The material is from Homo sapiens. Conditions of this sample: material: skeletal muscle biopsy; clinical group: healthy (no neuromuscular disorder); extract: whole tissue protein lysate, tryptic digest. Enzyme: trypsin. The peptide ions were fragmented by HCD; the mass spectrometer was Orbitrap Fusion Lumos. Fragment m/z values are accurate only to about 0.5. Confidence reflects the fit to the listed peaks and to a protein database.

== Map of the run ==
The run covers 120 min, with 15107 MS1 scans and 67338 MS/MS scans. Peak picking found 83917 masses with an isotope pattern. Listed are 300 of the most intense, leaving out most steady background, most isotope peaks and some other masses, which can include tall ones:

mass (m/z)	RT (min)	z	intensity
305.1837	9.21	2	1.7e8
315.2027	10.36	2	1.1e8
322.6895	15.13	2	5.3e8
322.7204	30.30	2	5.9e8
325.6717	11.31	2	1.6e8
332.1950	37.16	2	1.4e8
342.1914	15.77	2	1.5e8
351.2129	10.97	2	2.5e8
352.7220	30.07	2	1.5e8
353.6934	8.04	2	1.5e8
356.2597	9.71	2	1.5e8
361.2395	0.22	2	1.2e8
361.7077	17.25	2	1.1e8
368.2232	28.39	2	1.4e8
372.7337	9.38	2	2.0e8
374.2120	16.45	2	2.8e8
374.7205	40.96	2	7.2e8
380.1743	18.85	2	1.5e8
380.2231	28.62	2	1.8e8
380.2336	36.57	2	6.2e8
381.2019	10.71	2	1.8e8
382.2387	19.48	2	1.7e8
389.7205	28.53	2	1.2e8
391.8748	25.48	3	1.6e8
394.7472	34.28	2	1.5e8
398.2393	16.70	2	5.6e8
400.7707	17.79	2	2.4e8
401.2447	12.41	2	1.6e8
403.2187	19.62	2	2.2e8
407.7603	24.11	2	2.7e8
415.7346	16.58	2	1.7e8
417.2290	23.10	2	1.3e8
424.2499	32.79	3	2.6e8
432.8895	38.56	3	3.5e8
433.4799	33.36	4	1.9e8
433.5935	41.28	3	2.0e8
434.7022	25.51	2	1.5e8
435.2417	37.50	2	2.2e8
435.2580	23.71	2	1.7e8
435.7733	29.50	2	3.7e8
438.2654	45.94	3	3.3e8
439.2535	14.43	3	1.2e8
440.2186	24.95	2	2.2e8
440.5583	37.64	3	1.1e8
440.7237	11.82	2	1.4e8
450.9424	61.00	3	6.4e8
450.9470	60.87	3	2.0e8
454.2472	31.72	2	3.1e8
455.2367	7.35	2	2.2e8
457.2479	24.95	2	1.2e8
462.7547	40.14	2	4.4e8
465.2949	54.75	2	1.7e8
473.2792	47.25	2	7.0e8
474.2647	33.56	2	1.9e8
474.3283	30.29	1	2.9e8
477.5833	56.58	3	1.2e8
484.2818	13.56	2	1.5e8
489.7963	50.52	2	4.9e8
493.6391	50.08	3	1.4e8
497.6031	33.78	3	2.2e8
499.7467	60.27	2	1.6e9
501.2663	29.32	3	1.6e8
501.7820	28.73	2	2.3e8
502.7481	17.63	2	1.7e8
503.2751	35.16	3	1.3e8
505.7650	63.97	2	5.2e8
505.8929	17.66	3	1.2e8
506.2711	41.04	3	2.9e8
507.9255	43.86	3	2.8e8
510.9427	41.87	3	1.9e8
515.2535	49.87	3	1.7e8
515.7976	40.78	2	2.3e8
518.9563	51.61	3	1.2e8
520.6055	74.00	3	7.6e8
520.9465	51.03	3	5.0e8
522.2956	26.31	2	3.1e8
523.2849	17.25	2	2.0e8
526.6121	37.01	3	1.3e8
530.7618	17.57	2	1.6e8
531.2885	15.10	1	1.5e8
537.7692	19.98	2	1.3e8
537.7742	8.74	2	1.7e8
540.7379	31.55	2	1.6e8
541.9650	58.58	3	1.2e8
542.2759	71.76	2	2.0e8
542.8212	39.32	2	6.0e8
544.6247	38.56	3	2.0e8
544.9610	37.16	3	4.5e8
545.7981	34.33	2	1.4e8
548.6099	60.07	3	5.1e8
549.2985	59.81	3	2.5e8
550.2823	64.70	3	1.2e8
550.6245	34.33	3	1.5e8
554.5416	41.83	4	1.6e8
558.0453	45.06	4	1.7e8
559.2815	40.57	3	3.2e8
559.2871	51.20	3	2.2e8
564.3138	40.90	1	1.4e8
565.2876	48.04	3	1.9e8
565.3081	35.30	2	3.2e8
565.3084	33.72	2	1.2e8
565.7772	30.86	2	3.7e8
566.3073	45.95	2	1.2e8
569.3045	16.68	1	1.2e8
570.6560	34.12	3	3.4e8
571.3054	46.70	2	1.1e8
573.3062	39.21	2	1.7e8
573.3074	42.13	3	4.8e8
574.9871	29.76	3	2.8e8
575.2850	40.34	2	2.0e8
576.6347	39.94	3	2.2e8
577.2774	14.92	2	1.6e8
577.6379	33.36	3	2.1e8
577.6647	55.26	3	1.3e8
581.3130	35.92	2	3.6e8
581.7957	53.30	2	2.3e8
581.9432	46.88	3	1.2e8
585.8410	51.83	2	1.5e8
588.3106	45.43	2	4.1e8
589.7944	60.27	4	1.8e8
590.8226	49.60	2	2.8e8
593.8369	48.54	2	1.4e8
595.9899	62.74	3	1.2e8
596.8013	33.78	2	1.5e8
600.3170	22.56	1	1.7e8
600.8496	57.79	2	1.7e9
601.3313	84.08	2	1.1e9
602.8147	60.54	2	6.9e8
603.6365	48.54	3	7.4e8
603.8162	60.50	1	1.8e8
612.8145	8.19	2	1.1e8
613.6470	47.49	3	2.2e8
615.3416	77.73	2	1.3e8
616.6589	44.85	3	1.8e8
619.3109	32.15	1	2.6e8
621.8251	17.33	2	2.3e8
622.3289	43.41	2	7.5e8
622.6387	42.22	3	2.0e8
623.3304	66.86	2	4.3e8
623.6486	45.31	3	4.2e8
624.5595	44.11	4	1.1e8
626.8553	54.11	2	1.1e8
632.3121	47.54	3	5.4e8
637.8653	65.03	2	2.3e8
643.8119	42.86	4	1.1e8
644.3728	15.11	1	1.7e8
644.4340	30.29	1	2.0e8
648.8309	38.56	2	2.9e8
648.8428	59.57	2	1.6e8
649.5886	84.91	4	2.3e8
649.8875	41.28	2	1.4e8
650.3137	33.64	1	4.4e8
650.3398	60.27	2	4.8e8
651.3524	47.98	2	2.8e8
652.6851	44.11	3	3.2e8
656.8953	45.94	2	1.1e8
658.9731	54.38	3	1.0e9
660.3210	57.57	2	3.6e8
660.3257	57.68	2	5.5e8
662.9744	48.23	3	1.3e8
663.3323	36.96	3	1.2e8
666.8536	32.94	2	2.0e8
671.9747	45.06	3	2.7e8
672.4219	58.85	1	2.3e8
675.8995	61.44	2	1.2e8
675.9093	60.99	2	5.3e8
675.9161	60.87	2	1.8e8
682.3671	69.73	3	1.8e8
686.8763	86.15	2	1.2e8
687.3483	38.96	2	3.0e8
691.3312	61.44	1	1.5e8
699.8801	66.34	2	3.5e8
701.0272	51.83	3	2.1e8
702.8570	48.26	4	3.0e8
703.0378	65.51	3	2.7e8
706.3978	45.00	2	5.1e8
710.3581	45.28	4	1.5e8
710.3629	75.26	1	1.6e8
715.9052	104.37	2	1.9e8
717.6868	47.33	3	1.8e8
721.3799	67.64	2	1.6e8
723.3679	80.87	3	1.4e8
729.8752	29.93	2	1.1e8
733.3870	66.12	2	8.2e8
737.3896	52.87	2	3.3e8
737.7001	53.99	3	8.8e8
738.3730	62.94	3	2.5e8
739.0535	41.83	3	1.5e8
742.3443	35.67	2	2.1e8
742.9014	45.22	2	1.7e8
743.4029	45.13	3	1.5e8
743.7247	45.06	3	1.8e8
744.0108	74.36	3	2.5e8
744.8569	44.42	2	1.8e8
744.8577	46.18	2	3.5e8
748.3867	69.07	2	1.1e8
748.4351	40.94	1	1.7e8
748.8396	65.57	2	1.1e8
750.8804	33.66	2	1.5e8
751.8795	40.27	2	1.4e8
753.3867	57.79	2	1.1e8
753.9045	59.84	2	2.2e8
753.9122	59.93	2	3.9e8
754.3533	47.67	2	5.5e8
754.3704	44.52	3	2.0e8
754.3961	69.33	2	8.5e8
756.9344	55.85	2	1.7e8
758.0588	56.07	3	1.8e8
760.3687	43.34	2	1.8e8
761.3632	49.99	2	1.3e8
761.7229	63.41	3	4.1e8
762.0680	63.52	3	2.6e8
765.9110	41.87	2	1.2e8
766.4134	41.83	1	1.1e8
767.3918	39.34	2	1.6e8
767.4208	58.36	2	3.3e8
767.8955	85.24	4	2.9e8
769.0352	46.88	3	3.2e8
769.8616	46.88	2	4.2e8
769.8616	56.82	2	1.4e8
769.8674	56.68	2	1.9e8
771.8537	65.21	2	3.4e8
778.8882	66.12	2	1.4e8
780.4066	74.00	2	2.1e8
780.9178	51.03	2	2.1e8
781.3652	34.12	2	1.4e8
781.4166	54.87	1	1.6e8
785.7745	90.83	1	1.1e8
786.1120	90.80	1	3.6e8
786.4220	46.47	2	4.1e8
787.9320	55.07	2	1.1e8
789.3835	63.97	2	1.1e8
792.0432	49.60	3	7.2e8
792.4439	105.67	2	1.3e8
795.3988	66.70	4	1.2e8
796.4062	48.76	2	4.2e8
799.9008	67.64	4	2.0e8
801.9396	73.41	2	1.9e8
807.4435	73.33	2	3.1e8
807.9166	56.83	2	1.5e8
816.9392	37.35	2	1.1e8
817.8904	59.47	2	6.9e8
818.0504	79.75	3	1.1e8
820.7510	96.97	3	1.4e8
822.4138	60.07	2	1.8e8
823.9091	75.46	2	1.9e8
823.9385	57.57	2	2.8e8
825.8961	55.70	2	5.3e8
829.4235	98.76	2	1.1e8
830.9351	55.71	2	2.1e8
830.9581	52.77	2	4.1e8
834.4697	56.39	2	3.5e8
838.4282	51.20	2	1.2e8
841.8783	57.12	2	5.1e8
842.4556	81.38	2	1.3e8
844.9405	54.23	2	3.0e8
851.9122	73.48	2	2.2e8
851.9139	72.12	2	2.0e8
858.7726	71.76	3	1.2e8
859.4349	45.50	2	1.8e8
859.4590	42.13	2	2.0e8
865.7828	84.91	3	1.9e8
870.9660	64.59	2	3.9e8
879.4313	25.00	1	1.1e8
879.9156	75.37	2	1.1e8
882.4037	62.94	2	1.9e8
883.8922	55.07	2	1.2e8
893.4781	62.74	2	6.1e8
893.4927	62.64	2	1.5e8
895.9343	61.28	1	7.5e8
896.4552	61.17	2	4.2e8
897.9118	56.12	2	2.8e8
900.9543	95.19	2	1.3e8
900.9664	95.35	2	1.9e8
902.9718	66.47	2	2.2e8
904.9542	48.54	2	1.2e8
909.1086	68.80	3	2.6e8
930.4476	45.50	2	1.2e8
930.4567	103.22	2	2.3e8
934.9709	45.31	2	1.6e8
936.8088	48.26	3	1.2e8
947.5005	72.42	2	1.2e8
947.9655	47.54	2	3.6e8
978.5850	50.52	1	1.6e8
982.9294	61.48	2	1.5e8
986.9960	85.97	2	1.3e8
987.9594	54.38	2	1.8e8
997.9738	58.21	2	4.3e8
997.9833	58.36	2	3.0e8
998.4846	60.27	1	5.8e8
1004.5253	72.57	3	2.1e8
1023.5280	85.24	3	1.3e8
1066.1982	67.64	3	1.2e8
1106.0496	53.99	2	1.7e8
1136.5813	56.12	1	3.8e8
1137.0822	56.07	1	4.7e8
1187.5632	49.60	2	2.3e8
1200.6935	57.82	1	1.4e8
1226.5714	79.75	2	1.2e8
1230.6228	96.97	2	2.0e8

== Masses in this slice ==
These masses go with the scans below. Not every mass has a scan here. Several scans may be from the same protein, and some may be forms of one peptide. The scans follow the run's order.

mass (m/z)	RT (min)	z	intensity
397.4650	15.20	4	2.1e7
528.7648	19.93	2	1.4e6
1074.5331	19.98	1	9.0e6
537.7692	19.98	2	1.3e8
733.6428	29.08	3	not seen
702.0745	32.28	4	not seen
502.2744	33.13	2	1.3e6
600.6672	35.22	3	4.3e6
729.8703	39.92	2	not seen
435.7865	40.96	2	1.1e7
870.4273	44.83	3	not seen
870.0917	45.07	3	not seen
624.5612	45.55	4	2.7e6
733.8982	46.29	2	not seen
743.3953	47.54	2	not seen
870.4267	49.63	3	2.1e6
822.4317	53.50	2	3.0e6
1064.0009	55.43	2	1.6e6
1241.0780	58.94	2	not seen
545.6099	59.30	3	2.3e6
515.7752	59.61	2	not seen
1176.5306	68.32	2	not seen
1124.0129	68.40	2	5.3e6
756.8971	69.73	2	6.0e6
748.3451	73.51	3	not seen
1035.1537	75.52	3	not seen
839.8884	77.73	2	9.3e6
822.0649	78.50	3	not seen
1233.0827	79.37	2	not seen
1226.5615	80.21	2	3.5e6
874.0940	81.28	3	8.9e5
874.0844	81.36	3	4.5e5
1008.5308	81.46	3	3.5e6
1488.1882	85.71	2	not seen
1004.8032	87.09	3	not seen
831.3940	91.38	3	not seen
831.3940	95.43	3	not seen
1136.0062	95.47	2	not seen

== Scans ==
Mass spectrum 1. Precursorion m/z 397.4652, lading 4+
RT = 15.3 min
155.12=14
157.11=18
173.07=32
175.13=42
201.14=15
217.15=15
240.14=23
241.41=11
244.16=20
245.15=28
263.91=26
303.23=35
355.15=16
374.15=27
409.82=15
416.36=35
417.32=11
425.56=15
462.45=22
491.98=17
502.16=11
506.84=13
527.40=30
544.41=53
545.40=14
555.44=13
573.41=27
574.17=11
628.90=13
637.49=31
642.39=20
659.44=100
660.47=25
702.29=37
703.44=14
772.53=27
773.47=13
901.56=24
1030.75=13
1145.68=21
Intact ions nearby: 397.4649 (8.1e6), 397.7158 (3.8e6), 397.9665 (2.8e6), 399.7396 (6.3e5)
Match: IAEKDEEIDQLKR
Conf.: 50%
Not ruled out: IAEKDEELDQLKR - 50%
Source protein: Myosin-2 (MYH2, Q9UKX2) (or a close relative)
Explained peaks for the first candidate: 157.11: y1-H2O or a2, 175.13: y1, 303.23: y2, 416.36: y3, 417.32: y3+i, 425.56: y10^3, 491.98: y12^3, 506.84: y8-H2O^2, 527.40: y4-NH3, 544.41: y4, 545.40: y4+i, 573.41: y9^2, 637.49: y10^2, 642.39: y5-NH3, 659.44: y5, 660.47: y5+i, 702.29: y11^2, 772.53: y6, 773.47: y6+i, 901.56: y7, 1030.75: y8, 1145.68: y9

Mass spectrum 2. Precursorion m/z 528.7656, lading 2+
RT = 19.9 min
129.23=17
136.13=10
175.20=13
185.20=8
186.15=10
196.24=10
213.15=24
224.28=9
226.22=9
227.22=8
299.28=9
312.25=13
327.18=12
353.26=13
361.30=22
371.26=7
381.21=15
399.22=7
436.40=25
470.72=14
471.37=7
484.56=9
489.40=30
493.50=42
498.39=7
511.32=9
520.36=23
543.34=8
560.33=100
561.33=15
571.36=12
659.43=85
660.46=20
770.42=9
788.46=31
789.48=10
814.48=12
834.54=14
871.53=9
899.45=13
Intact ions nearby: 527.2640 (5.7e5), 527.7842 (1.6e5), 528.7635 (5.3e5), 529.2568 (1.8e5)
Match: ANT(-h2o)EVAQWR
Conf.: 80%
Not ruled out: ANTE(-h2o)VAQWR - 5%
Source protein: Myosin-2 (MYH2, Q9UKX2)
Explained peaks for the first candidate: 175.20: y1, 186.15: b2, 361.30: y2, 381.21: b4-NH3, 436.40: y7^2, 471.37: y3-H2O, 489.40: y3, 493.50: y8^2, 543.34: y4-NH3, 560.33: y4, 561.33: y4+i, 659.43: y5, 660.46: y5+i, 770.42: y6-H2O, 788.46: y6, 789.48: y6+i, 871.53: y7

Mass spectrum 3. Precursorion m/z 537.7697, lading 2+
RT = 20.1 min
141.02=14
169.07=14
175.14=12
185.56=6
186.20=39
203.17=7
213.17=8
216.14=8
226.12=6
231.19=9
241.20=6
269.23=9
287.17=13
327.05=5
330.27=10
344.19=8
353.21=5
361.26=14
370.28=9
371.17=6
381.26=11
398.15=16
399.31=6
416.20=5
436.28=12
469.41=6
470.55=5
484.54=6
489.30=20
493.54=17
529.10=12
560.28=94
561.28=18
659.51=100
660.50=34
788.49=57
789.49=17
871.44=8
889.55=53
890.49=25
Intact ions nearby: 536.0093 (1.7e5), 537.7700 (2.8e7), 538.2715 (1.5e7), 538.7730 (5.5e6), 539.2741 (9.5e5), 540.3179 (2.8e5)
Match: ANTEVAQWR
Conf.: 99%
Source protein: Myosin-2 (MYH2, Q9UKX2)
Explained peaks: 169.07: b2-NH3, 175.14: y1, 186.20: b2, 269.23: b3-H2O, 287.17: b3, 330.27: y5^2, 344.19: y2-NH3, 361.26: y2, 398.15: b4-H2O, 416.20: b4, 436.28: y7-H2O^2, 489.30: y3, 493.54: y8-H2O^2, 529.10: prec-H2O^2, 560.28: y4, 561.28: y4+i, 659.51: y5, 660.50: y5+i, 788.49: y6, 789.49: y6+i, 871.44: y7-H2O, 889.55: y7, 890.49: y7+i

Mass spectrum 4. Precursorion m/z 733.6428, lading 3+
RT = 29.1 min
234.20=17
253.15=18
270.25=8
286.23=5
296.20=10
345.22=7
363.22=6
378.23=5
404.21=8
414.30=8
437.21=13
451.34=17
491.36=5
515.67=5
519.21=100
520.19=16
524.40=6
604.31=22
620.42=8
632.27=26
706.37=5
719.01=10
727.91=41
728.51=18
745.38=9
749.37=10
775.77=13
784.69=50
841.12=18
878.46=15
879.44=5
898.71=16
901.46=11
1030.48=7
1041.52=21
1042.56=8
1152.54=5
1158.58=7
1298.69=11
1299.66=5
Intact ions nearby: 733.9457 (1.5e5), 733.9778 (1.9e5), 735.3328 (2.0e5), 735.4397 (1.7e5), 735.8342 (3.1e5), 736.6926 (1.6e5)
Match: HDC(triox)DLLREQYEEEQESK
Conf.: 90%
Source protein: Myosin-2 (MYH2, Q9UKX2)
Explained peaks: 234.20: y2, 253.15: b2, 345.22: y3-H2O, 363.22: y3, 404.21: b3, 451.34: b7^2, 491.36: y4, 515.67: b8^2, 519.21: b4, 520.19: b4+i, 604.31: a5, 620.42: y5, 632.27: b5, 719.01: y11-H2O^2, 745.38: b6, 749.37: y6, 784.69: y12^2, 841.12: y13^2, 878.46: y7, 879.44: y7+i, 898.71: y14^2, 901.46: b7, 1030.48: b8, 1041.52: y8, 1042.56: y8+i, 1152.54: y9-NH3, 1158.58: b9, 1298.69: y10, 1299.66: y10+i

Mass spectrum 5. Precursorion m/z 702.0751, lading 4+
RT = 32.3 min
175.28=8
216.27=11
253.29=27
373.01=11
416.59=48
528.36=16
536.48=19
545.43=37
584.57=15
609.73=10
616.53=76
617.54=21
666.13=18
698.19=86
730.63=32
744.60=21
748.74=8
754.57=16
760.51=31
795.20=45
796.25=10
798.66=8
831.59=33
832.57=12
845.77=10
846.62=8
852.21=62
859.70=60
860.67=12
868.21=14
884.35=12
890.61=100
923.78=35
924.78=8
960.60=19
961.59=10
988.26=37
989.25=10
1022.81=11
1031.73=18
Match: HDC(cam)DLLREQYEEEQESKAELQR
Conf.: 99%
Source protein: Myosin-2 (MYH2, Q9UKX2)
Explained peaks: 175.28: y1, 253.29: b2, 373.01: y6^2, 416.59: y7^2 or y3, 528.36: b4, 545.43: y4, 584.57: b9^2, 609.73: y10^2, 616.53: y5, 617.54: y5+i, 666.13: b10^2, 730.63: b11^2, 744.60: y6, 760.51: y18^3, 795.20: b12^2, 798.66: y19^3, 831.59: y7, 832.57: y7+i, 852.21: y20^3, 859.70: b13^2, 884.35: y14^2, 923.78: b14^2, 960.60: y8, 961.59: y8+i, 988.26: b15^2, 1022.81: b16-H2O^2, 1031.73: b16^2

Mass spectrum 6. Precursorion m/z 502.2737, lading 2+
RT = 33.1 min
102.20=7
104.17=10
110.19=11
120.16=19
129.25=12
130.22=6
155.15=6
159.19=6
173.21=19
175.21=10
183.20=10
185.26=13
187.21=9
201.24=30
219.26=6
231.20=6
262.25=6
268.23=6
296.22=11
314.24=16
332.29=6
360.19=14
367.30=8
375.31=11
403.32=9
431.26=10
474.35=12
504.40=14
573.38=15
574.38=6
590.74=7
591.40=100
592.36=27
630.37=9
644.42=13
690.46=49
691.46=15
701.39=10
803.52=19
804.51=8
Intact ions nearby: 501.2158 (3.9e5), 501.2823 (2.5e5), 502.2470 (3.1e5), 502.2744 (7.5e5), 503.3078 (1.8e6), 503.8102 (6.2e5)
Match: EALVSQ(deam)LSR
Conf.: 98%
Source protein: Myosin-2 (MYH2, Q9UKX2)
Explained peaks: 102.20: a1, 173.21: a2, 175.21: y1, 183.20: b2-H2O, 201.24: b2, 262.25: y2, 296.22: b3-H2O, 314.24: b3, 375.31: y3, 504.40: y4, 573.38: y5-H2O, 591.40: y5, 592.36: y5+i, 690.46: y6, 691.46: y6+i, 803.52: y7, 804.51: y7+i

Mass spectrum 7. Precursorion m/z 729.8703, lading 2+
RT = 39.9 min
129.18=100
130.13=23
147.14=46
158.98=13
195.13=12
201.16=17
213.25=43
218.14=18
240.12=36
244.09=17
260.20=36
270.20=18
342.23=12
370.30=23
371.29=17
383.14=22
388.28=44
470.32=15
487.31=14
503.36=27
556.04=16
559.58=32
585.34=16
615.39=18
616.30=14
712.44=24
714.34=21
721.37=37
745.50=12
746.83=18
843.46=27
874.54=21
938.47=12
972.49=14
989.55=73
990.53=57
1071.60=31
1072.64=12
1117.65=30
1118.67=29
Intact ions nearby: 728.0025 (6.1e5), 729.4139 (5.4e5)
Match: (fo)-IAEKDEEIDQLK
Conf.: 45%
Not ruled out: (fo)-IAEKDEELDQLK - 45%
Source protein: Myosin-2 (MYH2, Q9UKX2) (or a close relative)
Explained peaks for the first candidate: 129.18: y1-H2O, 147.14: y1, 195.13: b2-H2O, 213.25: b2, 260.20: y2, 342.23: b3, 370.30: y3-H2O, 388.28: y3, 470.32: b4, 503.36: y4, 559.58: y9^2, 585.34: b5, 714.34: b6, 745.50: y6, 843.46: b7, 874.54: y7, 938.47: b8-H2O, 972.49: y8-NH3, 989.55: y8, 990.53: y8+i, 1071.60: b9, 1072.64: b9+i, 1117.65: y9

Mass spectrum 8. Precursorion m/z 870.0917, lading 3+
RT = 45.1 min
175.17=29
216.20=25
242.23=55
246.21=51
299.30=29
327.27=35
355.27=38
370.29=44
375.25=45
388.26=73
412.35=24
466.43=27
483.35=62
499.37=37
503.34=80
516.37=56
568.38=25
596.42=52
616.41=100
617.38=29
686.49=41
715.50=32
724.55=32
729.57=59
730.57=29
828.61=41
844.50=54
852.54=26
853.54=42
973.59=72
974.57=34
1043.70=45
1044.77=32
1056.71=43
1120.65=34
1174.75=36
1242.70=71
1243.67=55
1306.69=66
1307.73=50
Match: KKLETDISQMQGEM(ox)EDILQEAR
Conf.: 95%
Source protein: Myosin-2 (MYH2, Q9UKX2)
Explained peaks: 175.17: y1, 246.21: y2, 370.29: b3, 375.25: y3, 499.37: b4, 503.34: y4, 616.41: y5, 617.38: y5+i, 715.50: b6, 729.57: y6, 730.57: y6+i, 828.61: b7, 844.50: y7, 973.59: y8, 974.57: y8+i, 1043.70: b9, 1044.77: b9+i, 1120.65: y9, 1174.75: b10, 1306.69: y11, 1307.73: y11+i

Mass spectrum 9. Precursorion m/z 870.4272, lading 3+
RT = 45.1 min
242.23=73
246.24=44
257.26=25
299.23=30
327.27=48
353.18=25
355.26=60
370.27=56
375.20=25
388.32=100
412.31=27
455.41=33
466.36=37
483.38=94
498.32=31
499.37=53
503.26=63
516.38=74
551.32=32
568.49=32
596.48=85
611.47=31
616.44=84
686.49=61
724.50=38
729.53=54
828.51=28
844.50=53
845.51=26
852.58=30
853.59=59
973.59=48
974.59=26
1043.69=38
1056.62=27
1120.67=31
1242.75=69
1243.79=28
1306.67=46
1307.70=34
Match: KKLETDISQMQGEM(ox)EDILQEAR at M+1
Conf.: 90%
Source protein: Myosin-2 (MYH2, Q9UKX2)
Explained peaks: 246.24: y2, 257.26: b2, 370.27: b3, 375.20: y3, 499.37: b4, 503.26: y4, 616.44: y5, 729.53: y6, 828.51: b7, 844.50: y7, 845.51: y7+i, 973.59: y8, 974.59: y8+i, 1043.69: b9, 1120.67: y9, 1306.67: y11, 1307.70: y11+i

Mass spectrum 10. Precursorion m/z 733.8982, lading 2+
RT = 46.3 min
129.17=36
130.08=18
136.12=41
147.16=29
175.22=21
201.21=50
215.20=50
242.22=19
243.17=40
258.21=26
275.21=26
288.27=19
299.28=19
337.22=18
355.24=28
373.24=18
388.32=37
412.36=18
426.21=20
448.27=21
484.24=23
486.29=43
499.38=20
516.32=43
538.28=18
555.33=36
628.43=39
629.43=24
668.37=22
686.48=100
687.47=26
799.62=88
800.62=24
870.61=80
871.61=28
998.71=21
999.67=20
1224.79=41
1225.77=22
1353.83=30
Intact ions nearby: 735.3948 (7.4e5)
Match: IED(-h2o)EQALGIQLQK
Conf.: 60%
Not ruled out: IEDE(-h2o)QALGIQLQK - 25%
Source protein: Myosin-2 (MYH2, Q9UKX2)
Explained peaks for the first candidate: 129.17: y1-H2O, 147.16: y1, 215.20: a2, 243.17: b2, 258.21: y2-NH3, 275.21: y2, 388.32: y3, 499.38: y4-NH3, 516.32: y4, 629.43: y5, 668.37: b6, 686.48: y6, 687.47: y6+i, 799.62: y7, 800.62: y7+i, 870.61: y8, 871.61: y8+i, 998.71: y9, 1224.79: y11, 1225.77: y11+i, 1353.83: y12

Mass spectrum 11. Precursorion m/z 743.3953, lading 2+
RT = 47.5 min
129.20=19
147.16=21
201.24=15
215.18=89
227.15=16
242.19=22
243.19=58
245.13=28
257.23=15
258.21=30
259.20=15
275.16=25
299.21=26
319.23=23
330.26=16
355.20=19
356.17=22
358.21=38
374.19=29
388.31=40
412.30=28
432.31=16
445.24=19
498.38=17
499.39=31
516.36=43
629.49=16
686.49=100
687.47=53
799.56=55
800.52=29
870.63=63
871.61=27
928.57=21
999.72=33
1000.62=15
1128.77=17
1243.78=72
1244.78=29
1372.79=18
Match: IEDEQ(deam)ALGIQLQK
Conf.: 98%
Source protein: Myosin-2 (MYH2, Q9UKX2)
Explained peaks: 129.20: y1-H2O, 147.16: y1, 215.18: a2, 243.19: b2, 257.23: y2-H2O, 258.21: y2-NH3, 275.16: y2, 330.26: a3, 358.21: b3, 388.31: y3, 498.38: y4-H2O, 499.39: y4-NH3, 516.36: y4, 629.49: y5, 686.49: y6, 687.47: y6+i, 799.56: y7, 870.63: y8, 871.61: y8+i, 999.72: y9, 1000.62: y9+i, 1128.77: y10, 1243.78: y11, 1244.78: y11+i, 1372.79: y12

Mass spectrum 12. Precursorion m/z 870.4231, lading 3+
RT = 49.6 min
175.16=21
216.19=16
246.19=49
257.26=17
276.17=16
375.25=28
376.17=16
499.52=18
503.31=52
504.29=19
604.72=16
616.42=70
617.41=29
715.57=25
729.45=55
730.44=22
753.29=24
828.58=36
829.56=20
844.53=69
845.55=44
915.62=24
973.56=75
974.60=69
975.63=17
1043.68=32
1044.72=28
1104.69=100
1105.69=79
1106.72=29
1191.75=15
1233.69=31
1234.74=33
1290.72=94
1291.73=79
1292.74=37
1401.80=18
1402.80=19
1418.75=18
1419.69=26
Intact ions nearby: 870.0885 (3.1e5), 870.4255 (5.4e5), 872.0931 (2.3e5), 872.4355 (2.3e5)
Match: KKLETDISQM(ox)QGEMEDILQEAR at M+1
Conf.: 55%
Not ruled out: KKLETDISQ(deam)M(ox)QGEMEDILQEAR - 20%; KKLETDISQM(ox)Q(deam)GEMEDILQEAR - 15%
Source protein: Myosin-2 (MYH2, Q9UKX2)
Explained peaks for the first candidate: 175.16: y1, 246.19: y2, 257.26: b2, 375.25: y3, 499.52: b4, 503.31: y4, 504.29: y4+i, 616.42: y5, 617.41: y5+i, 715.57: b6, 729.45: y6, 730.44: y6+i, 753.29: b13^2, 828.58: b7, 829.56: b7+i, 844.53: y7, 845.55: y7+i, 915.62: b8, 973.56: y8, 1043.68: b9, 1104.69: y9, 1105.69: y9+i, 1233.69: y10, 1290.72: y11, 1291.73: y11+i, 1401.80: y12-NH3, 1402.80: y12-NH3+i, 1418.75: y12

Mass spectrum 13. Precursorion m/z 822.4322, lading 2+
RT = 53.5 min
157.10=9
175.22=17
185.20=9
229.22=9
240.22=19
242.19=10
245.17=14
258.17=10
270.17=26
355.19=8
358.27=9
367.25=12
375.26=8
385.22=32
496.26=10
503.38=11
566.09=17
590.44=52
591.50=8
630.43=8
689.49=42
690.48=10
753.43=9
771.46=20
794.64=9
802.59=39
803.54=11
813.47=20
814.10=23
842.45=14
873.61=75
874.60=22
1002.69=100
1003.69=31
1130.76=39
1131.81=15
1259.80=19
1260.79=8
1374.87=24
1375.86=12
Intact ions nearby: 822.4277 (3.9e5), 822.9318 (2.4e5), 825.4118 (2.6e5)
Match: (fo)-QLDEKEALVSQLSR
Conf.: 85%
Source protein: Myosin-2 (MYH2, Q9UKX2)
Explained peaks: 157.10: b1, 175.22: y1, 242.19: a2, 245.17: y2-NH3, 270.17: b2, 358.27: y3-NH3, 367.25: b3-H2O, 375.26: y3, 385.22: b3, 496.26: b4-H2O, 503.38: y4, 566.09: y10^2, 590.44: y5, 591.50: y5+i, 630.43: y11^2, 689.49: y6, 690.48: y6+i, 753.43: b6-H2O, 771.46: b6, 802.59: y7, 803.54: y7+i, 813.47: prec-H2O^2, 842.45: b7, 873.61: y8, 874.60: y8+i, 1002.69: y9, 1003.69: y9+i, 1130.76: y10, 1131.81: y10+i, 1259.80: y11, 1260.79: y11+i, 1374.87: y12, 1375.86: y12+i

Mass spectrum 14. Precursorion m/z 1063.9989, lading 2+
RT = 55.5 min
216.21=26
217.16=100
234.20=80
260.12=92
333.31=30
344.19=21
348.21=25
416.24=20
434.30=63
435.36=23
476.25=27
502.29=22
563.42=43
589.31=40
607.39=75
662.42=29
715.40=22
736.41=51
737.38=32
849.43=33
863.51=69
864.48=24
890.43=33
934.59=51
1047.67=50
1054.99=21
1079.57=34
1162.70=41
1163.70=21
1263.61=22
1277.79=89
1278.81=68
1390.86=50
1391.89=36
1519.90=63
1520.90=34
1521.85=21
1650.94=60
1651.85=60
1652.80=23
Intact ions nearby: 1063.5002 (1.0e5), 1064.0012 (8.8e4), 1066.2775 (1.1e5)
Match: SEMKMEIDDLASNVETVSK at M+1
Conf.: 85%
Source protein: Myosin-2 (MYH2, Q9UKX2)
Explained peaks: 216.21: y2-H2O, 217.16: b2, 234.20: y2, 333.31: y3, 348.21: b3, 434.30: y4, 435.36: y4+i, 476.25: b4, 563.42: y5, 589.31: b5-H2O, 607.39: b5, 662.42: y6, 736.41: b6, 849.43: b7, 863.51: y8, 864.48: y8+i, 890.43: y16^2, 934.59: y9, 1047.67: y10, 1079.57: b9, 1162.70: y11, 1163.70: y11+i, 1263.61: b11, 1277.79: y12, 1278.81: y12+i, 1390.86: y13, 1391.89: y13+i, 1519.90: y14, 1520.90: y14+i, 1650.94: y15, 1651.85: y15+i

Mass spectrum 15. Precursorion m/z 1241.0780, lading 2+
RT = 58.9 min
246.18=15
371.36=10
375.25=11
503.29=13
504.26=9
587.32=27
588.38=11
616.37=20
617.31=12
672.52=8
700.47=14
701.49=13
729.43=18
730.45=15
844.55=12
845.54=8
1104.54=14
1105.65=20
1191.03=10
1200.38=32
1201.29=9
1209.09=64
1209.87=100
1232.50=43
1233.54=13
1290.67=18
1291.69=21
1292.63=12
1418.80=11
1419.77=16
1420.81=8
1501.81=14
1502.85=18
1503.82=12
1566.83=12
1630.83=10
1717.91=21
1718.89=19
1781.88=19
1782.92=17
Against scan 8, the neutral mass is about 127.11 Da lighter. The peaks in common include scan 8's y2, y3, y4, y5, y6 and y7.
Match: KLETDISQM(ox)Q(deam)GEMEDILQEAR
Conf.: 65%
Not ruled out: KLETDISQ(deam)M(ox)QGEMEDILQEAR - 15%; KLETDISQM(ox)QGEMEDILQ(deam)EAR - 10%
Source protein: Myosin-2 (MYH2, Q9UKX2)
Explained peaks for the first candidate: 246.18: y2, 371.36: b3, 375.25: y3, 503.29: y4, 587.32: b5, 588.38: b5+i, 616.37: y5, 672.52: a6, 700.47: b6, 729.43: y6, 844.55: y7, 1104.54: y9, 1232.50: prec-H2O^2, 1290.67: y11, 1419.77: y12, 1420.81: y12+i, 1566.83: y13, 1781.88: y15, 1782.92: y15+i

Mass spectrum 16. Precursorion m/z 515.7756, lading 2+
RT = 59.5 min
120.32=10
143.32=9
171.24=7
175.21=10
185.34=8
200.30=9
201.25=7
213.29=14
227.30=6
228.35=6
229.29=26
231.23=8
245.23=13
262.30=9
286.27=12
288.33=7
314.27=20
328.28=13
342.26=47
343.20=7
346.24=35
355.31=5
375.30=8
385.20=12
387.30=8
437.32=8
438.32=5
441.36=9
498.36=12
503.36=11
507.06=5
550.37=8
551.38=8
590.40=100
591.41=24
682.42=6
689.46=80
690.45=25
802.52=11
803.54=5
Against scan 13, the neutral mass is about 613.31 Da lighter. Shared peaks include scan 13's y1, y3, y4, y5, y6 and y7. Shifted by that mass: that scan's b7 to 229.29 (b2 here).
Match: (fo)-EALVSQLSR
Conf.: 90%
Source protein: Myosin-2 (MYH2, Q9UKX2)
Explained peaks: 175.21: y1, 229.29: b2, 245.23: y2-NH3, 262.30: y2, 314.27: a3, 342.26: b3, 375.30: y3, 437.32: y8^2, 441.36: b4, 503.36: y4, 507.06: prec-H2O^2, 590.40: y5, 591.41: y5+i, 689.46: y6, 690.45: y6+i, 802.52: y7, 803.54: y7+i

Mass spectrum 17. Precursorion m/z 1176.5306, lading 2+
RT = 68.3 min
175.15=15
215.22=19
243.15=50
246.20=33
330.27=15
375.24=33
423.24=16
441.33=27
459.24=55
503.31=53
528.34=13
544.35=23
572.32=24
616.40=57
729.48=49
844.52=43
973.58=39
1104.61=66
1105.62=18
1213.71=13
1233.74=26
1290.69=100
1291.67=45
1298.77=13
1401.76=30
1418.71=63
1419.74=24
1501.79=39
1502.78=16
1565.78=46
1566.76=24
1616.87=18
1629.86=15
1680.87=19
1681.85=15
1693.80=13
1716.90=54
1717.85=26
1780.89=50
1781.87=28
Compared with scan 8, the neutral mass is about 256.21 Da lighter. The peaks in common include scan 8's y1, y2, y3, y4, y5, y6, y7 and y8. Shifted by that mass: that scan's b4 to 243.15 (b2 here), b6 to 459.24 (b4 here), b7 to 572.32 (b5 here).
Match: LETDISQM(ox)QGEMEDILQEAR
Conf.: 90%
Source protein: Myosin-2 (MYH2, Q9UKX2)
Explained peaks: 175.15: y1, 215.22: a2, 243.15: b2, 246.20: y2, 375.24: y3, 441.33: b4-H2O, 459.24: b4, 503.31: y4, 544.35: a5, 572.32: b5, 616.40: y5, 729.48: y6, 844.52: y7, 973.58: y8, 1104.61: y9, 1105.62: y9+i, 1233.74: y10, 1290.69: y11, 1291.67: y11+i, 1418.71: y12, 1419.74: y12+i, 1565.78: y13, 1566.76: y13+i, 1693.80: y14, 1780.89: y15, 1781.87: y15+i

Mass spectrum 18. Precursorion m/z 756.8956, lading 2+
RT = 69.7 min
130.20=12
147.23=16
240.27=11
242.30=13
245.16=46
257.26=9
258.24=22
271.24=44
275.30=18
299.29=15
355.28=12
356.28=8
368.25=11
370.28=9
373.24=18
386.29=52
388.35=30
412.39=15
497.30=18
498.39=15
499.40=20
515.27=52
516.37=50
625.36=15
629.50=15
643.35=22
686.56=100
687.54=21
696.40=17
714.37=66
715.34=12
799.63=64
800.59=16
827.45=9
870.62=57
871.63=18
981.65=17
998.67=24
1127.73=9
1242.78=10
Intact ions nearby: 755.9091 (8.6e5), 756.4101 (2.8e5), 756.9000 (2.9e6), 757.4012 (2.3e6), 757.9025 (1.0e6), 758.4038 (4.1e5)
Against scan 11, the neutral mass is about 27.00 Da heavier. The peaks in common include scan 11's y1, y2, y3, y5, y6, y7 and y8.
Match: (fo)-IEDEQALGIQLQK
Conf.: 85%
Source protein: Myosin-2 (MYH2, Q9UKX2)
Explained peaks: 130.20: y1-NH3, 147.23: y1, 257.26: y2-H2O, 258.24: y2-NH3, 271.24: b2, 275.30: y2, 368.25: b3-H2O, 370.28: y3-H2O, 386.29: b3, 388.35: y3, 497.30: b4-H2O, 499.40: y4-NH3, 515.27: b4, 625.36: b5-H2O, 629.50: y5, 643.35: b5, 686.56: y6, 687.54: y6+i, 696.40: b6-H2O, 714.37: b6, 715.34: b6+i, 799.63: y7, 800.59: y7+i, 827.45: b7, 870.62: y8, 871.63: y8+i, 981.65: y9-NH3, 998.67: y9, 1127.73: y10, 1242.78: y11

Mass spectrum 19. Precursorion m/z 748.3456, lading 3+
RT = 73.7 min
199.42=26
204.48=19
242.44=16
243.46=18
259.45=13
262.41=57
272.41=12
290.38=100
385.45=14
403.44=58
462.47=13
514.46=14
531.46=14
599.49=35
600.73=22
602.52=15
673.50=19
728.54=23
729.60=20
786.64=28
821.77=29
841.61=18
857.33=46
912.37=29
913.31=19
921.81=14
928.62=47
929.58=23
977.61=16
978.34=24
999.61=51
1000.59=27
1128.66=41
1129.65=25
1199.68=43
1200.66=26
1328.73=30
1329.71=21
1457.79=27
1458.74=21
Match: C(cam)ELQAALEEAEASLEHEEGK
Conf.: 50%
Not ruled out: C(cam)EIQAALEEAEASLEHEEGK - 50%
Source protein: Myosin-2 (MYH2, Q9UKX2) (or a close relative)
Explained peaks for the first candidate: 204.48: y2, 262.41: a2, 290.38: b2, 403.44: b3, 462.47: y4, 514.46: b4-NH3, 531.46: b4, 599.49: y5, 602.52: b5, 673.50: b6, 728.54: y6, 786.64: b7, 821.77: y15^2, 841.61: y7, 857.33: y16^2, 928.62: y8, 929.58: y8+i, 977.61: y18^2, 999.61: y9, 1000.59: y9+i, 1128.66: y10, 1129.65: y10+i, 1199.68: y11, 1200.66: y11+i, 1328.73: y12, 1329.71: y12+i, 1457.79: y13, 1458.74: y13+i

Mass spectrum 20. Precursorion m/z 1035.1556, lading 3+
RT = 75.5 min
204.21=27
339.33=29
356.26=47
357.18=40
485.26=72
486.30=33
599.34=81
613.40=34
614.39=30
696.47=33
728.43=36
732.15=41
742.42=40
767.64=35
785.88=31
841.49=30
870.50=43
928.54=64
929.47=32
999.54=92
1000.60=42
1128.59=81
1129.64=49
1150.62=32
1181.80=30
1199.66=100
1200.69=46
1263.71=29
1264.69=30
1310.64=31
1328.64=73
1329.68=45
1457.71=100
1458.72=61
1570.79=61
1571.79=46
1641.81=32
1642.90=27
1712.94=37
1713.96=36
Match: KQVEQEKC(triox)ELQAALEEAEASLEHEEGK
Conf.: 40%
Not ruled out: KQVEQEKC(triox)EIQAALEEAEASLEHEEGK - 40%
Source protein: Myosin-2 (MYH2, Q9UKX2) (or a close relative)
Explained peaks for the first candidate: 204.21: y2, 339.33: b3-NH3, 356.26: b3, 485.26: b4, 599.34: y5, 613.40: b5, 696.47: b11^2, 728.43: y6, 732.15: b12^2, 742.42: b6, 767.64: b13^2, 785.88: y14^2, 841.49: y7, 870.50: b7, 928.54: y8, 929.47: y8+i, 999.54: y9, 1000.60: y9+i, 1128.59: y10, 1129.64: y10+i, 1150.62: b9, 1181.80: y21^2, 1199.66: y11, 1200.69: y11+i, 1263.71: b10, 1328.64: y12, 1329.68: y12+i, 1457.71: y13, 1458.72: y13+i, 1570.79: y14, 1571.79: y14+i, 1641.81: y15, 1642.90: y15+i, 1712.94: y16, 1713.96: y16+i

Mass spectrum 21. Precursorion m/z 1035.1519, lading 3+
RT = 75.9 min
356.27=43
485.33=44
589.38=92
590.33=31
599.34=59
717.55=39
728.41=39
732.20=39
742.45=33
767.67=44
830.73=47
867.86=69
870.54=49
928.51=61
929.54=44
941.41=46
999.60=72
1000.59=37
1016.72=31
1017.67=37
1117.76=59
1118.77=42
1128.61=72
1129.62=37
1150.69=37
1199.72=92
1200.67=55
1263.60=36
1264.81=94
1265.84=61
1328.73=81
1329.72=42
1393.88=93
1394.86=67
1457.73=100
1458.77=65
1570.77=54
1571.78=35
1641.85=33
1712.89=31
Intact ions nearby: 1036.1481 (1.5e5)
Match: KQVEQEKC(triox)ELQAALEEAEASLEHEEGK
Conf.: 45%
Not ruled out: KQVEQEKC(triox)EIQAALEEAEASLEHEEGK - 45%
Source protein: Myosin-2 (MYH2, Q9UKX2) (or a close relative)
Explained peaks for the first candidate: 356.27: b3, 485.33: b4, 599.34: y5, 728.41: y6, 732.20: b12^2, 742.45: b6, 767.67: b13^2, 870.54: b7, 928.51: y8, 929.54: y8+i, 999.60: y9, 1000.59: y9+i, 1117.76: y20^2, 1128.61: y10, 1129.62: y10+i, 1150.69: b9, 1199.72: y11, 1200.67: y11+i, 1263.60: b10, 1328.73: y12, 1329.72: y12+i, 1457.73: y13, 1458.77: y13+i, 1570.77: y14, 1571.78: y14+i, 1641.85: y15, 1712.89: y16

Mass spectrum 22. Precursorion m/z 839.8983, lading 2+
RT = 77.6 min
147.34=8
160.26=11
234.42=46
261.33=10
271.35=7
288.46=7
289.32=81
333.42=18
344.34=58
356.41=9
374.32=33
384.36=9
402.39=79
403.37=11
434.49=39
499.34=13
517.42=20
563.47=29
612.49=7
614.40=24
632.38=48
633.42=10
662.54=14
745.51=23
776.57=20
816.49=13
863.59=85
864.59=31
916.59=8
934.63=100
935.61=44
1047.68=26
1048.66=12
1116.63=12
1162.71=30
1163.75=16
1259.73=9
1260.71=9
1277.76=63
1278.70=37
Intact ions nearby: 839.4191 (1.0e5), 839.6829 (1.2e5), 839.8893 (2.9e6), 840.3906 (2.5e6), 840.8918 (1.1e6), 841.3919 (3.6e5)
Match: (fo)-MEIDDLASNVETVSK
Conf.: 85%
Source protein: Myosin-2 (MYH2, Q9UKX2)
Explained peaks: 147.34: y1, 160.26: b1, 234.42: y2, 261.33: a2, 271.35: b2-H2O, 289.32: b2, 333.42: y3, 374.32: a3, 384.36: b3-H2O, 402.39: b3, 403.37: b3+i, 434.49: y4, 499.34: b4-H2O, 517.42: b4, 563.47: y5, 614.40: b5-H2O, 632.38: b5, 633.42: b5+i, 662.54: y6, 745.51: b6, 776.57: y7, 816.49: b7, 863.59: y8, 864.59: y8+i, 916.59: y9-H2O, 934.63: y9, 935.61: y9+i, 1047.68: y10, 1048.66: y10+i, 1116.63: b10, 1162.71: y11, 1163.75: y11+i, 1259.73: y12-H2O, 1277.76: y12, 1278.70: y12+i

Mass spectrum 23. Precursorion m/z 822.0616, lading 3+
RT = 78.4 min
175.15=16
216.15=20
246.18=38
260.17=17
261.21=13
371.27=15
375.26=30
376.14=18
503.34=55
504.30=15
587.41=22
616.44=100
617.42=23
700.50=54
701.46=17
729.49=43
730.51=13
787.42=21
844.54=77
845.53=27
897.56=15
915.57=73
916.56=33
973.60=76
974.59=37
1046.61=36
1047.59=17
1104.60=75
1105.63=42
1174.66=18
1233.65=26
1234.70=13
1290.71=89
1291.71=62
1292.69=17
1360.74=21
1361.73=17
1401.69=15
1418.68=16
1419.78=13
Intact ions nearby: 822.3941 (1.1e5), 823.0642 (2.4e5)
Against scan 17, the neutral mass is about 112.12 Da heavier. Recurring here: scan 17's y5, y6, y7, y8, y9, y10, y11 and y12.
Match: KLETDISQMQGEMEDILQEAR
Conf.: 99%
Source protein: Myosin-2 (MYH2, Q9UKX2)
Explained peaks: 175.15: y1, 246.18: y2, 371.27: b3, 375.26: y3, 503.34: y4, 504.30: y4+i, 587.41: b5, 616.44: y5, 700.50: b6, 701.46: b6+i, 729.49: y6, 730.51: y6+i, 787.42: b7, 844.54: y7, 845.53: y7+i, 897.56: b8-H2O, 915.57: b8, 916.56: b8+i, 973.60: y8, 974.59: y8+i, 1046.61: b9, 1104.60: y9, 1105.63: y9+i, 1174.66: b10, 1233.65: y10, 1234.70: y10+i, 1290.71: y11, 1291.71: y11+i, 1360.74: b12, 1361.73: b12+i, 1401.69: y12-NH3, 1418.68: y12, 1419.78: y12+i

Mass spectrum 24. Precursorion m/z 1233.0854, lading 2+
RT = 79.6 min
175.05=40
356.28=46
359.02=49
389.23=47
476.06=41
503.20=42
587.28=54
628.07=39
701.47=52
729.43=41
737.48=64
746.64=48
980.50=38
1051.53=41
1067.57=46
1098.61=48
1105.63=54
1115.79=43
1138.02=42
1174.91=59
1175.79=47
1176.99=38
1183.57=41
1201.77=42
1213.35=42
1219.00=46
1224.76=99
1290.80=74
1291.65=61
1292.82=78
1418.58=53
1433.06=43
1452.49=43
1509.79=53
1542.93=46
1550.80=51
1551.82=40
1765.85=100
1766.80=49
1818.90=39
Match: KLETDISQMQ(deam)GEMEDILQEAR
Conf.: 30%
Not ruled out: KLETDISQMQGEMEDILQEAR at M+1 - 20%; KLETDISQ(deam)MQGEMEDILQEAR - 15%
Source protein: Myosin-2 (MYH2, Q9UKX2), if the peptide is right
Explained peaks for the first candidate: 175.05: y1, 503.20: y4, 587.28: b5, 729.43: y6, 1290.80: y11, 1291.65: y11+i, 1550.80: y13, 1551.82: y13+i, 1765.85: y15, 1766.80: y15+i

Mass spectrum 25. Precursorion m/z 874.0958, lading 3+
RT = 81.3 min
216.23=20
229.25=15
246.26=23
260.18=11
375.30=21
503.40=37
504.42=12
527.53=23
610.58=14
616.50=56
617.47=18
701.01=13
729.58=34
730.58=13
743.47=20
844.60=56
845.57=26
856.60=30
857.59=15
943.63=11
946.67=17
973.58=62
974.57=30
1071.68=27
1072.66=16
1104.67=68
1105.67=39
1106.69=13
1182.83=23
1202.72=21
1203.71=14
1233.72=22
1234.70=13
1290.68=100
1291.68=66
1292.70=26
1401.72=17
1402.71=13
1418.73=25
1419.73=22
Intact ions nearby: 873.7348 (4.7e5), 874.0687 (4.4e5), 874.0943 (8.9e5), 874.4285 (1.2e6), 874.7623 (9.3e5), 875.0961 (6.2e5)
Against scan 8, the neutral mass is about 12.01 Da heavier. The peaks in common include that scan's y2, y3, y4, y5, y6, y7 and y8.
Match: KK(fo)LETDISQMQGEMEDILQEAR
Conf.: 75%
Not ruled out: K(fo)KLETDISQMQGEMEDILQEAR - 10%
Source protein: Myosin-2 (MYH2, Q9UKX2)
Explained peaks for the first candidate: 229.25: y2-NH3, 246.26: y2, 375.30: y3, 503.40: y4, 504.42: y4+i, 527.53: b4 or b9-H2O^2, 616.50: y5, 617.47: y5+i, 701.01: y12-H2O^2 or b18-H2O^3, 729.58: y6, 730.58: y6+i, 743.47: b6, 844.60: y7, 845.57: y7+i, 856.60: b7, 857.59: b7+i, 943.63: b8, 946.67: b16^2, 973.58: y8, 974.57: y8+i, 1071.68: b9, 1072.66: b9+i, 1104.67: y9, 1105.67: y9+i, 1202.72: b10, 1203.71: b10+i, 1233.72: y10, 1234.70: y10+i, 1290.68: y11, 1291.68: y11+i, 1401.72: y12-NH3, 1402.71: y12-NH3+i, 1418.73: y12, 1419.73: y12+i

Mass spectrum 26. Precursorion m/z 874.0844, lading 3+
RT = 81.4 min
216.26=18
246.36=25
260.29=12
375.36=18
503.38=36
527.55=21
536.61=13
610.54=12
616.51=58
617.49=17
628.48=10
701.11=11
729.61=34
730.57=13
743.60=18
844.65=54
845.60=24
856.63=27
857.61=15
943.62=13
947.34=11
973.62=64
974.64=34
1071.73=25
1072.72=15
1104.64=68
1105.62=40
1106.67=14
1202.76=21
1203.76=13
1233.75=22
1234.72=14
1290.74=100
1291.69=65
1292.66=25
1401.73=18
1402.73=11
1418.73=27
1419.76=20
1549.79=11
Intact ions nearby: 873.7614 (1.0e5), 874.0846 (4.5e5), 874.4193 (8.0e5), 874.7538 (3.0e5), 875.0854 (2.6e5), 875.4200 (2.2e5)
Relative to scan 8, the neutral mass is about 11.98 Da heavier. Shared peaks include that scan's y2, y3, y4, y5, y6, y7 and y8.
Match: KK(fo)LETDISQMQGEMEDILQEAR
Conf.: 75%
Not ruled out: K(fo)KLETDISQMQGEMEDILQEAR - 15%
Source protein: Myosin-2 (MYH2, Q9UKX2)
Explained peaks for the first candidate: 246.36: y2, 375.36: y3, 503.38: y4, 527.55: b4, 536.61: b9^2, 610.54: b5-H2O, 616.51: y5, 617.49: y5+i, 628.48: b5, 701.11: y12-H2O^2 or b18-H2O^3, 729.61: y6, 730.57: y6+i, 743.60: b6, 844.65: y7, 845.60: y7+i, 856.63: b7, 857.61: b7+i, 943.62: b8, 973.62: y8, 974.64: y8+i, 1071.73: b9, 1072.72: b9+i, 1104.64: y9, 1105.62: y9+i, 1202.76: b10, 1203.76: b10+i, 1233.75: y10, 1234.72: y10+i, 1290.74: y11, 1291.69: y11+i, 1418.73: y12, 1419.76: y12+i, 1549.79: y13

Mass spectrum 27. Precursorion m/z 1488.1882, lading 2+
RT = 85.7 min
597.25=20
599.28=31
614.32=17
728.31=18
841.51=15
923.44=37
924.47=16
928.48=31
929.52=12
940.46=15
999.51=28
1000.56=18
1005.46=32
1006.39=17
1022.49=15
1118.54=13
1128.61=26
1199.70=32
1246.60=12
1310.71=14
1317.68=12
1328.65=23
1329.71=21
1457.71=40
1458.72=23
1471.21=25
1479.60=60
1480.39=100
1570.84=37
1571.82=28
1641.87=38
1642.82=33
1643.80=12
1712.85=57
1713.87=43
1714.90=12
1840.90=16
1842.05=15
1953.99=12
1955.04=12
Match: QVEQEKC(triox)ELQAALEEAEASLEHEEGK
Conf.: 40%
Not ruled out: QVEQEKC(triox)EIQAALEEAEASLEHEEGK - 40%
Source protein: Myosin-2 (MYH2, Q9UKX2) (or a close relative), if the peptide is right
Explained peaks for the first candidate: 597.25: b5-NH3, 599.28: y5, 614.32: b5, 728.31: y6, 841.51: y7, 928.48: y8, 929.52: y8+i, 999.51: y9, 1000.56: y9+i, 1005.46: b8-NH3, 1006.39: b8-NH3+i, 1022.49: b8, 1118.54: b9-NH3, 1128.61: y10, 1199.70: y11, 1246.60: b10-NH3, 1317.68: b11-NH3, 1328.65: y12, 1329.71: y12+i, 1457.71: y13, 1458.72: y13+i, 1479.60: prec-H2O^2, 1570.84: y14, 1571.82: y14+i, 1641.87: y15, 1642.82: y15+i, 1712.85: y16, 1713.87: y16+i, 1840.90: y17, 1842.05: y17+i, 1953.99: y18, 1955.04: y18+i

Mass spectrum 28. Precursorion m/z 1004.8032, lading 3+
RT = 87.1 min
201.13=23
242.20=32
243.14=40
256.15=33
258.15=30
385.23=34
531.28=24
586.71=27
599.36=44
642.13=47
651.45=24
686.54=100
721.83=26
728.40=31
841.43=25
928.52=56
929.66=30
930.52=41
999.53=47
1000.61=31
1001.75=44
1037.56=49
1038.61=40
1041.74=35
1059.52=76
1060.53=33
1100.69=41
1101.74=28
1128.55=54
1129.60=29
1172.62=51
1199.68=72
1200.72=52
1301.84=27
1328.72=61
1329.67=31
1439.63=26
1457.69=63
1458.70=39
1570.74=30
Match: (fo)-QVEQEKC(cam)ELQAALEEAEASLEHEEGK
Conf.: 90%
Source protein: Myosin-2 (MYH2, Q9UKX2) (or a close relative)
Explained peaks: 256.15: b2, 385.23: b3, 586.71: b9^2, 599.36: y5, 686.54: b11^2, 721.83: b12^2, 728.40: y6, 841.43: y7, 928.52: y8, 929.66: y8+i, 930.52: b7, 999.53: y9, 1000.61: y9+i, 1059.52: b8, 1060.53: b8+i, 1128.55: y10, 1129.60: y10+i, 1172.62: b9, 1199.68: y11, 1200.72: y11+i, 1328.72: y12, 1329.67: y12+i, 1439.63: y13-H2O, 1457.69: y13, 1458.70: y13+i, 1570.74: y14

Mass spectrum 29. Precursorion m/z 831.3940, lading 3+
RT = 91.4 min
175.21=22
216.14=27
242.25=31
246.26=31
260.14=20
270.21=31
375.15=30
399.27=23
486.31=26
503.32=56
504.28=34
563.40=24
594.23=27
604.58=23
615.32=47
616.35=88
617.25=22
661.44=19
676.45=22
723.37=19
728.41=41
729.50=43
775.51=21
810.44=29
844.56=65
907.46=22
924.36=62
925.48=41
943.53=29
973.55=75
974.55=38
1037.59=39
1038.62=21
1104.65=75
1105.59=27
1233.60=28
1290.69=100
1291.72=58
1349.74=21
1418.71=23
Relative to scan 23, the neutral mass is about 28.00 Da heavier. Shared peaks include that scan's y5, y6, y7, y8, y9, y10, y11 and y12. Moved by the same mass: scan 23's b3 to 399.27, b5 to 615.32, b6 to 728.41, b8 to 943.53.
Match: (fo)-KLETDISQMQGEMEDILQEAR
Conf.: 70%
Not ruled out: K(fo)LETDISQMQGEMEDILQEAR - 20%
Source protein: Myosin-2 (MYH2, Q9UKX2)
Explained peaks for the first candidate: 175.21: y1, 242.25: a2, 246.26: y2, 270.21: b2, 375.15: y3, 399.27: b3, 486.31: y4-NH3, 503.32: y4, 615.32: b5, 616.35: y5, 617.25: y5+i, 728.41: b6, 729.50: y6, 775.51: y13^2, 844.56: y7, 943.53: b8, 973.55: y8, 974.55: y8+i, 1104.65: y9, 1105.59: y9+i, 1233.60: y10, 1290.69: y11, 1291.72: y11+i, 1418.71: y12

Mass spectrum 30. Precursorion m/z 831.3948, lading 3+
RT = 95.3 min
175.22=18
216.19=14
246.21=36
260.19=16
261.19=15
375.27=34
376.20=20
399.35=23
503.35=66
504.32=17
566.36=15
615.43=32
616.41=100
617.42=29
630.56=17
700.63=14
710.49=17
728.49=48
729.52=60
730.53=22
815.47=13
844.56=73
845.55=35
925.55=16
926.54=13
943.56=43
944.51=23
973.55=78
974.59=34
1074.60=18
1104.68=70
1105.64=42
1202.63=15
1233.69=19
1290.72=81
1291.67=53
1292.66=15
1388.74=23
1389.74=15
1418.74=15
Compared with scan 23, the neutral mass is about 28.00 Da heavier. Recurring here: that scan's y5, y6, y7, y8, y9, y10, y11 and y12. Shifted by that mass: scan 23's b3 to 399.35, b5 to 615.43, b6 to 728.49, b7 to 815.47, b8 to 943.56.
Match: (fo)-KLETDISQMQGEMEDILQEAR
Conf.: 85%
Source protein: Myosin-2 (MYH2, Q9UKX2)
Explained peaks: 175.22: y1, 246.21: y2, 375.27: y3, 399.35: b3, 503.35: y4, 504.32: y4+i, 615.43: b5, 616.41: y5, 630.56: b11^2, 728.49: b6, 729.52: y6, 730.53: y6+i, 815.47: b7, 844.56: y7, 845.55: y7+i, 925.55: b8-H2O, 943.56: b8, 944.51: b8+i, 973.55: y8, 974.59: y8+i, 1074.60: b9, 1104.68: y9, 1105.64: y9+i, 1202.63: b10, 1233.69: y10, 1290.72: y11, 1291.67: y11+i, 1388.74: b12, 1389.74: b12+i, 1418.74: y12

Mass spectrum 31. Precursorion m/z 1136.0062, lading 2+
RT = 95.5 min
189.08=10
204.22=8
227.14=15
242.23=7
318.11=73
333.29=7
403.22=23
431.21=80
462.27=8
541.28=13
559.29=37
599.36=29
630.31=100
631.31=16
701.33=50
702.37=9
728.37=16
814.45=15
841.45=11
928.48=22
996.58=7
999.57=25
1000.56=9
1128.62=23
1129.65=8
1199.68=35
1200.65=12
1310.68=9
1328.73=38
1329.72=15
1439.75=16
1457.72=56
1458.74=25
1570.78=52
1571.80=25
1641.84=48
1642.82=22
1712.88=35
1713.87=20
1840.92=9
Match: (fo)-C(cam)ELQAALEEAEASLEHEEGK
Conf.: 45%
Not ruled out: (fo)-C(cam)EIQAALEEAEASLEHEEGK - 45%
Source protein: Myosin-2 (MYH2, Q9UKX2) (or a close relative)
Explained peaks for the first candidate: 189.08: b1, 204.22: y2, 318.11: b2, 333.29: y3, 403.22: a3, 431.21: b3, 462.27: y4, 541.28: b4-H2O, 559.29: b4, 599.36: y5, 630.31: b5, 631.31: b5+i, 701.33: b6, 702.37: b6+i, 728.37: y6, 814.45: b7, 841.45: y7, 928.48: y8, 999.57: y9, 1000.56: y9+i, 1128.62: y10, 1129.65: y10+i, 1199.68: y11, 1200.65: y11+i, 1310.68: y12-H2O, 1328.73: y12, 1329.72: y12+i, 1439.75: y13-H2O, 1457.72: y13, 1458.74: y13+i, 1570.78: y14, 1571.80: y14+i, 1641.84: y15, 1642.82: y15+i, 1712.88: y16, 1713.87: y16+i, 1840.92: y17

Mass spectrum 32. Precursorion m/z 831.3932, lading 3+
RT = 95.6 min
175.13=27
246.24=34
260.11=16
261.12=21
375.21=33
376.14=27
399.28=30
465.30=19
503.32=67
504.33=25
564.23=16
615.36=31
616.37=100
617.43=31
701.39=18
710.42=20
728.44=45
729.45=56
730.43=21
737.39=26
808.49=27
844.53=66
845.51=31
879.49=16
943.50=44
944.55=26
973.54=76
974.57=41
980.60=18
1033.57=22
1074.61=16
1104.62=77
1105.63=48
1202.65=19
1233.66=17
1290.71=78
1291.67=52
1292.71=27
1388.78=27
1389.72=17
Same precursor as scan 30 and at about the same time. Recurring here: that scan's y4, y5, y6, y7, y8, y9, y10 and y11.
Match: (fo)-KLETDISQMQGEMEDILQEAR
Conf.: 85%
Source protein: Myosin-2 (MYH2, Q9UKX2)
Explained peaks: 175.13: y1, 246.24: y2, 375.21: y3, 399.28: b3, 503.32: y4, 504.33: y4+i, 615.36: b5, 616.37: y5, 728.44: b6, 729.45: y6, 730.43: y6+i, 844.53: y7, 845.51: y7+i, 943.50: b8, 944.55: b8+i, 973.54: y8, 974.57: y8+i, 1074.61: b9, 1104.62: y9, 1105.63: y9+i, 1202.65: b10, 1233.66: y10, 1290.71: y11, 1291.67: y11+i, 1388.78: b12, 1389.72: b12+i

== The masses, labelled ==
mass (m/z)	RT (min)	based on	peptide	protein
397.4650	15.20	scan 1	IAEKDEEIDQLKR (I or L uncertain)	MYH2 (or a close relative)
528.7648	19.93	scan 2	ANT(-h2o)EVAQWR (site uncertain)	MYH2
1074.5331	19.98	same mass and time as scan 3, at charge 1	ANTEVAQWR	MYH2
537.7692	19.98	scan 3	ANTEVAQWR	MYH2
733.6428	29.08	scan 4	HDC(triox)DLLREQYEEEQESK	MYH2
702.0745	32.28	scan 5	HDC(cam)DLLREQYEEEQESKAELQR	MYH2
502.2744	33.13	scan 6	EALVSQ(deam)LSR	MYH2
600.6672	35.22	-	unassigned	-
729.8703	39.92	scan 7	(fo)-IAEKDEEIDQLK (I or L uncertain)	MYH2 (or a close relative)
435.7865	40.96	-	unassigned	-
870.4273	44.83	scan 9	KKLETDISQMQGEM(ox)EDILQEAR at M+1	MYH2
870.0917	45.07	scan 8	KKLETDISQMQGEM(ox)EDILQEAR	MYH2
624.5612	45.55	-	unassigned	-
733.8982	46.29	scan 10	IED(-h2o)EQALGIQLQK (site uncertain)	MYH2
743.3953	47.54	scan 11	IEDEQ(deam)ALGIQLQK	MYH2
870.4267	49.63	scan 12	KKLETDISQM(ox)QGEMEDILQEAR at M+1 (modification uncertain)	MYH2
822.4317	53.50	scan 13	(fo)-QLDEKEALVSQLSR	MYH2
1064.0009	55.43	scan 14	SEMKMEIDDLASNVETVSK at M+1	MYH2
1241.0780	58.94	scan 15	KLETDISQM(ox)Q(deam)GEMEDILQEAR (site uncertain)	MYH2
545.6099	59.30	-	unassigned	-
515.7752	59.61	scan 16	(fo)-EALVSQLSR	MYH2
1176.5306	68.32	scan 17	LETDISQM(ox)QGEMEDILQEAR	MYH2
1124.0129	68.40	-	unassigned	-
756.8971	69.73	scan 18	(fo)-IEDEQALGIQLQK	MYH2
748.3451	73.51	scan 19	C(cam)ELQAALEEAEASLEHEEGK (I or L uncertain)	MYH2 (or a close relative)
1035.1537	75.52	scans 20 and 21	KQVEQEKC(triox)ELQAALEEAEASLEHEEGK (I or L uncertain)	MYH2 (or a close relative)
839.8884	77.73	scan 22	(fo)-MEIDDLASNVETVSK	MYH2
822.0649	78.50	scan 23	KLETDISQMQGEMEDILQEAR	MYH2
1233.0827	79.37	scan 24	KLETDISQMQ(deam)GEMEDILQEAR (only a guess)	MYH2, if the peptide is right
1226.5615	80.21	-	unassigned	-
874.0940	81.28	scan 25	KK(fo)LETDISQMQGEMEDILQEAR (site uncertain)	MYH2
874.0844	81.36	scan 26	KK(fo)LETDISQMQGEMEDILQEAR (site uncertain)	MYH2
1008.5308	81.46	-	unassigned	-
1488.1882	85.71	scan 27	QVEQEKC(triox)ELQAALEEAEASLEHEEGK (only a guess)	MYH2 (or a close relative), if the peptide is right
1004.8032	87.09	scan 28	(fo)-QVEQEKC(cam)ELQAALEEAEASLEHEEGK	MYH2 (or a close relative)
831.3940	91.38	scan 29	(fo)-KLETDISQMQGEMEDILQEAR (site uncertain)	MYH2
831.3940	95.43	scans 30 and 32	(fo)-KLETDISQMQGEMEDILQEAR	MYH2
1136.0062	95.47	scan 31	(fo)-C(cam)ELQAALEEAEASLEHEEGK (I or L uncertain)	MYH2 (or a close relative)

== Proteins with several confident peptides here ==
- Scans 1, 2, 3, 4, 5, 6, 7, 8, 9, 10, 11, 12, 13, 14, 15, 16, 17, 18, 19, 20, 21, 22, 23, 25, 26, 28, 29, 30, 31 and 32: 16 peptides of Myosin-2 (MYH2, Q9UKX2). These scans cover residues 1100-1112, 1228-1246, 1296-1309, 1344-1365, 1370-1378, 1537-1563, 1582-1594 and 1734-1755 of its 1941 residues. 5 of the peptides could also come from a close relative. Scans 24 and 27 may belong here too.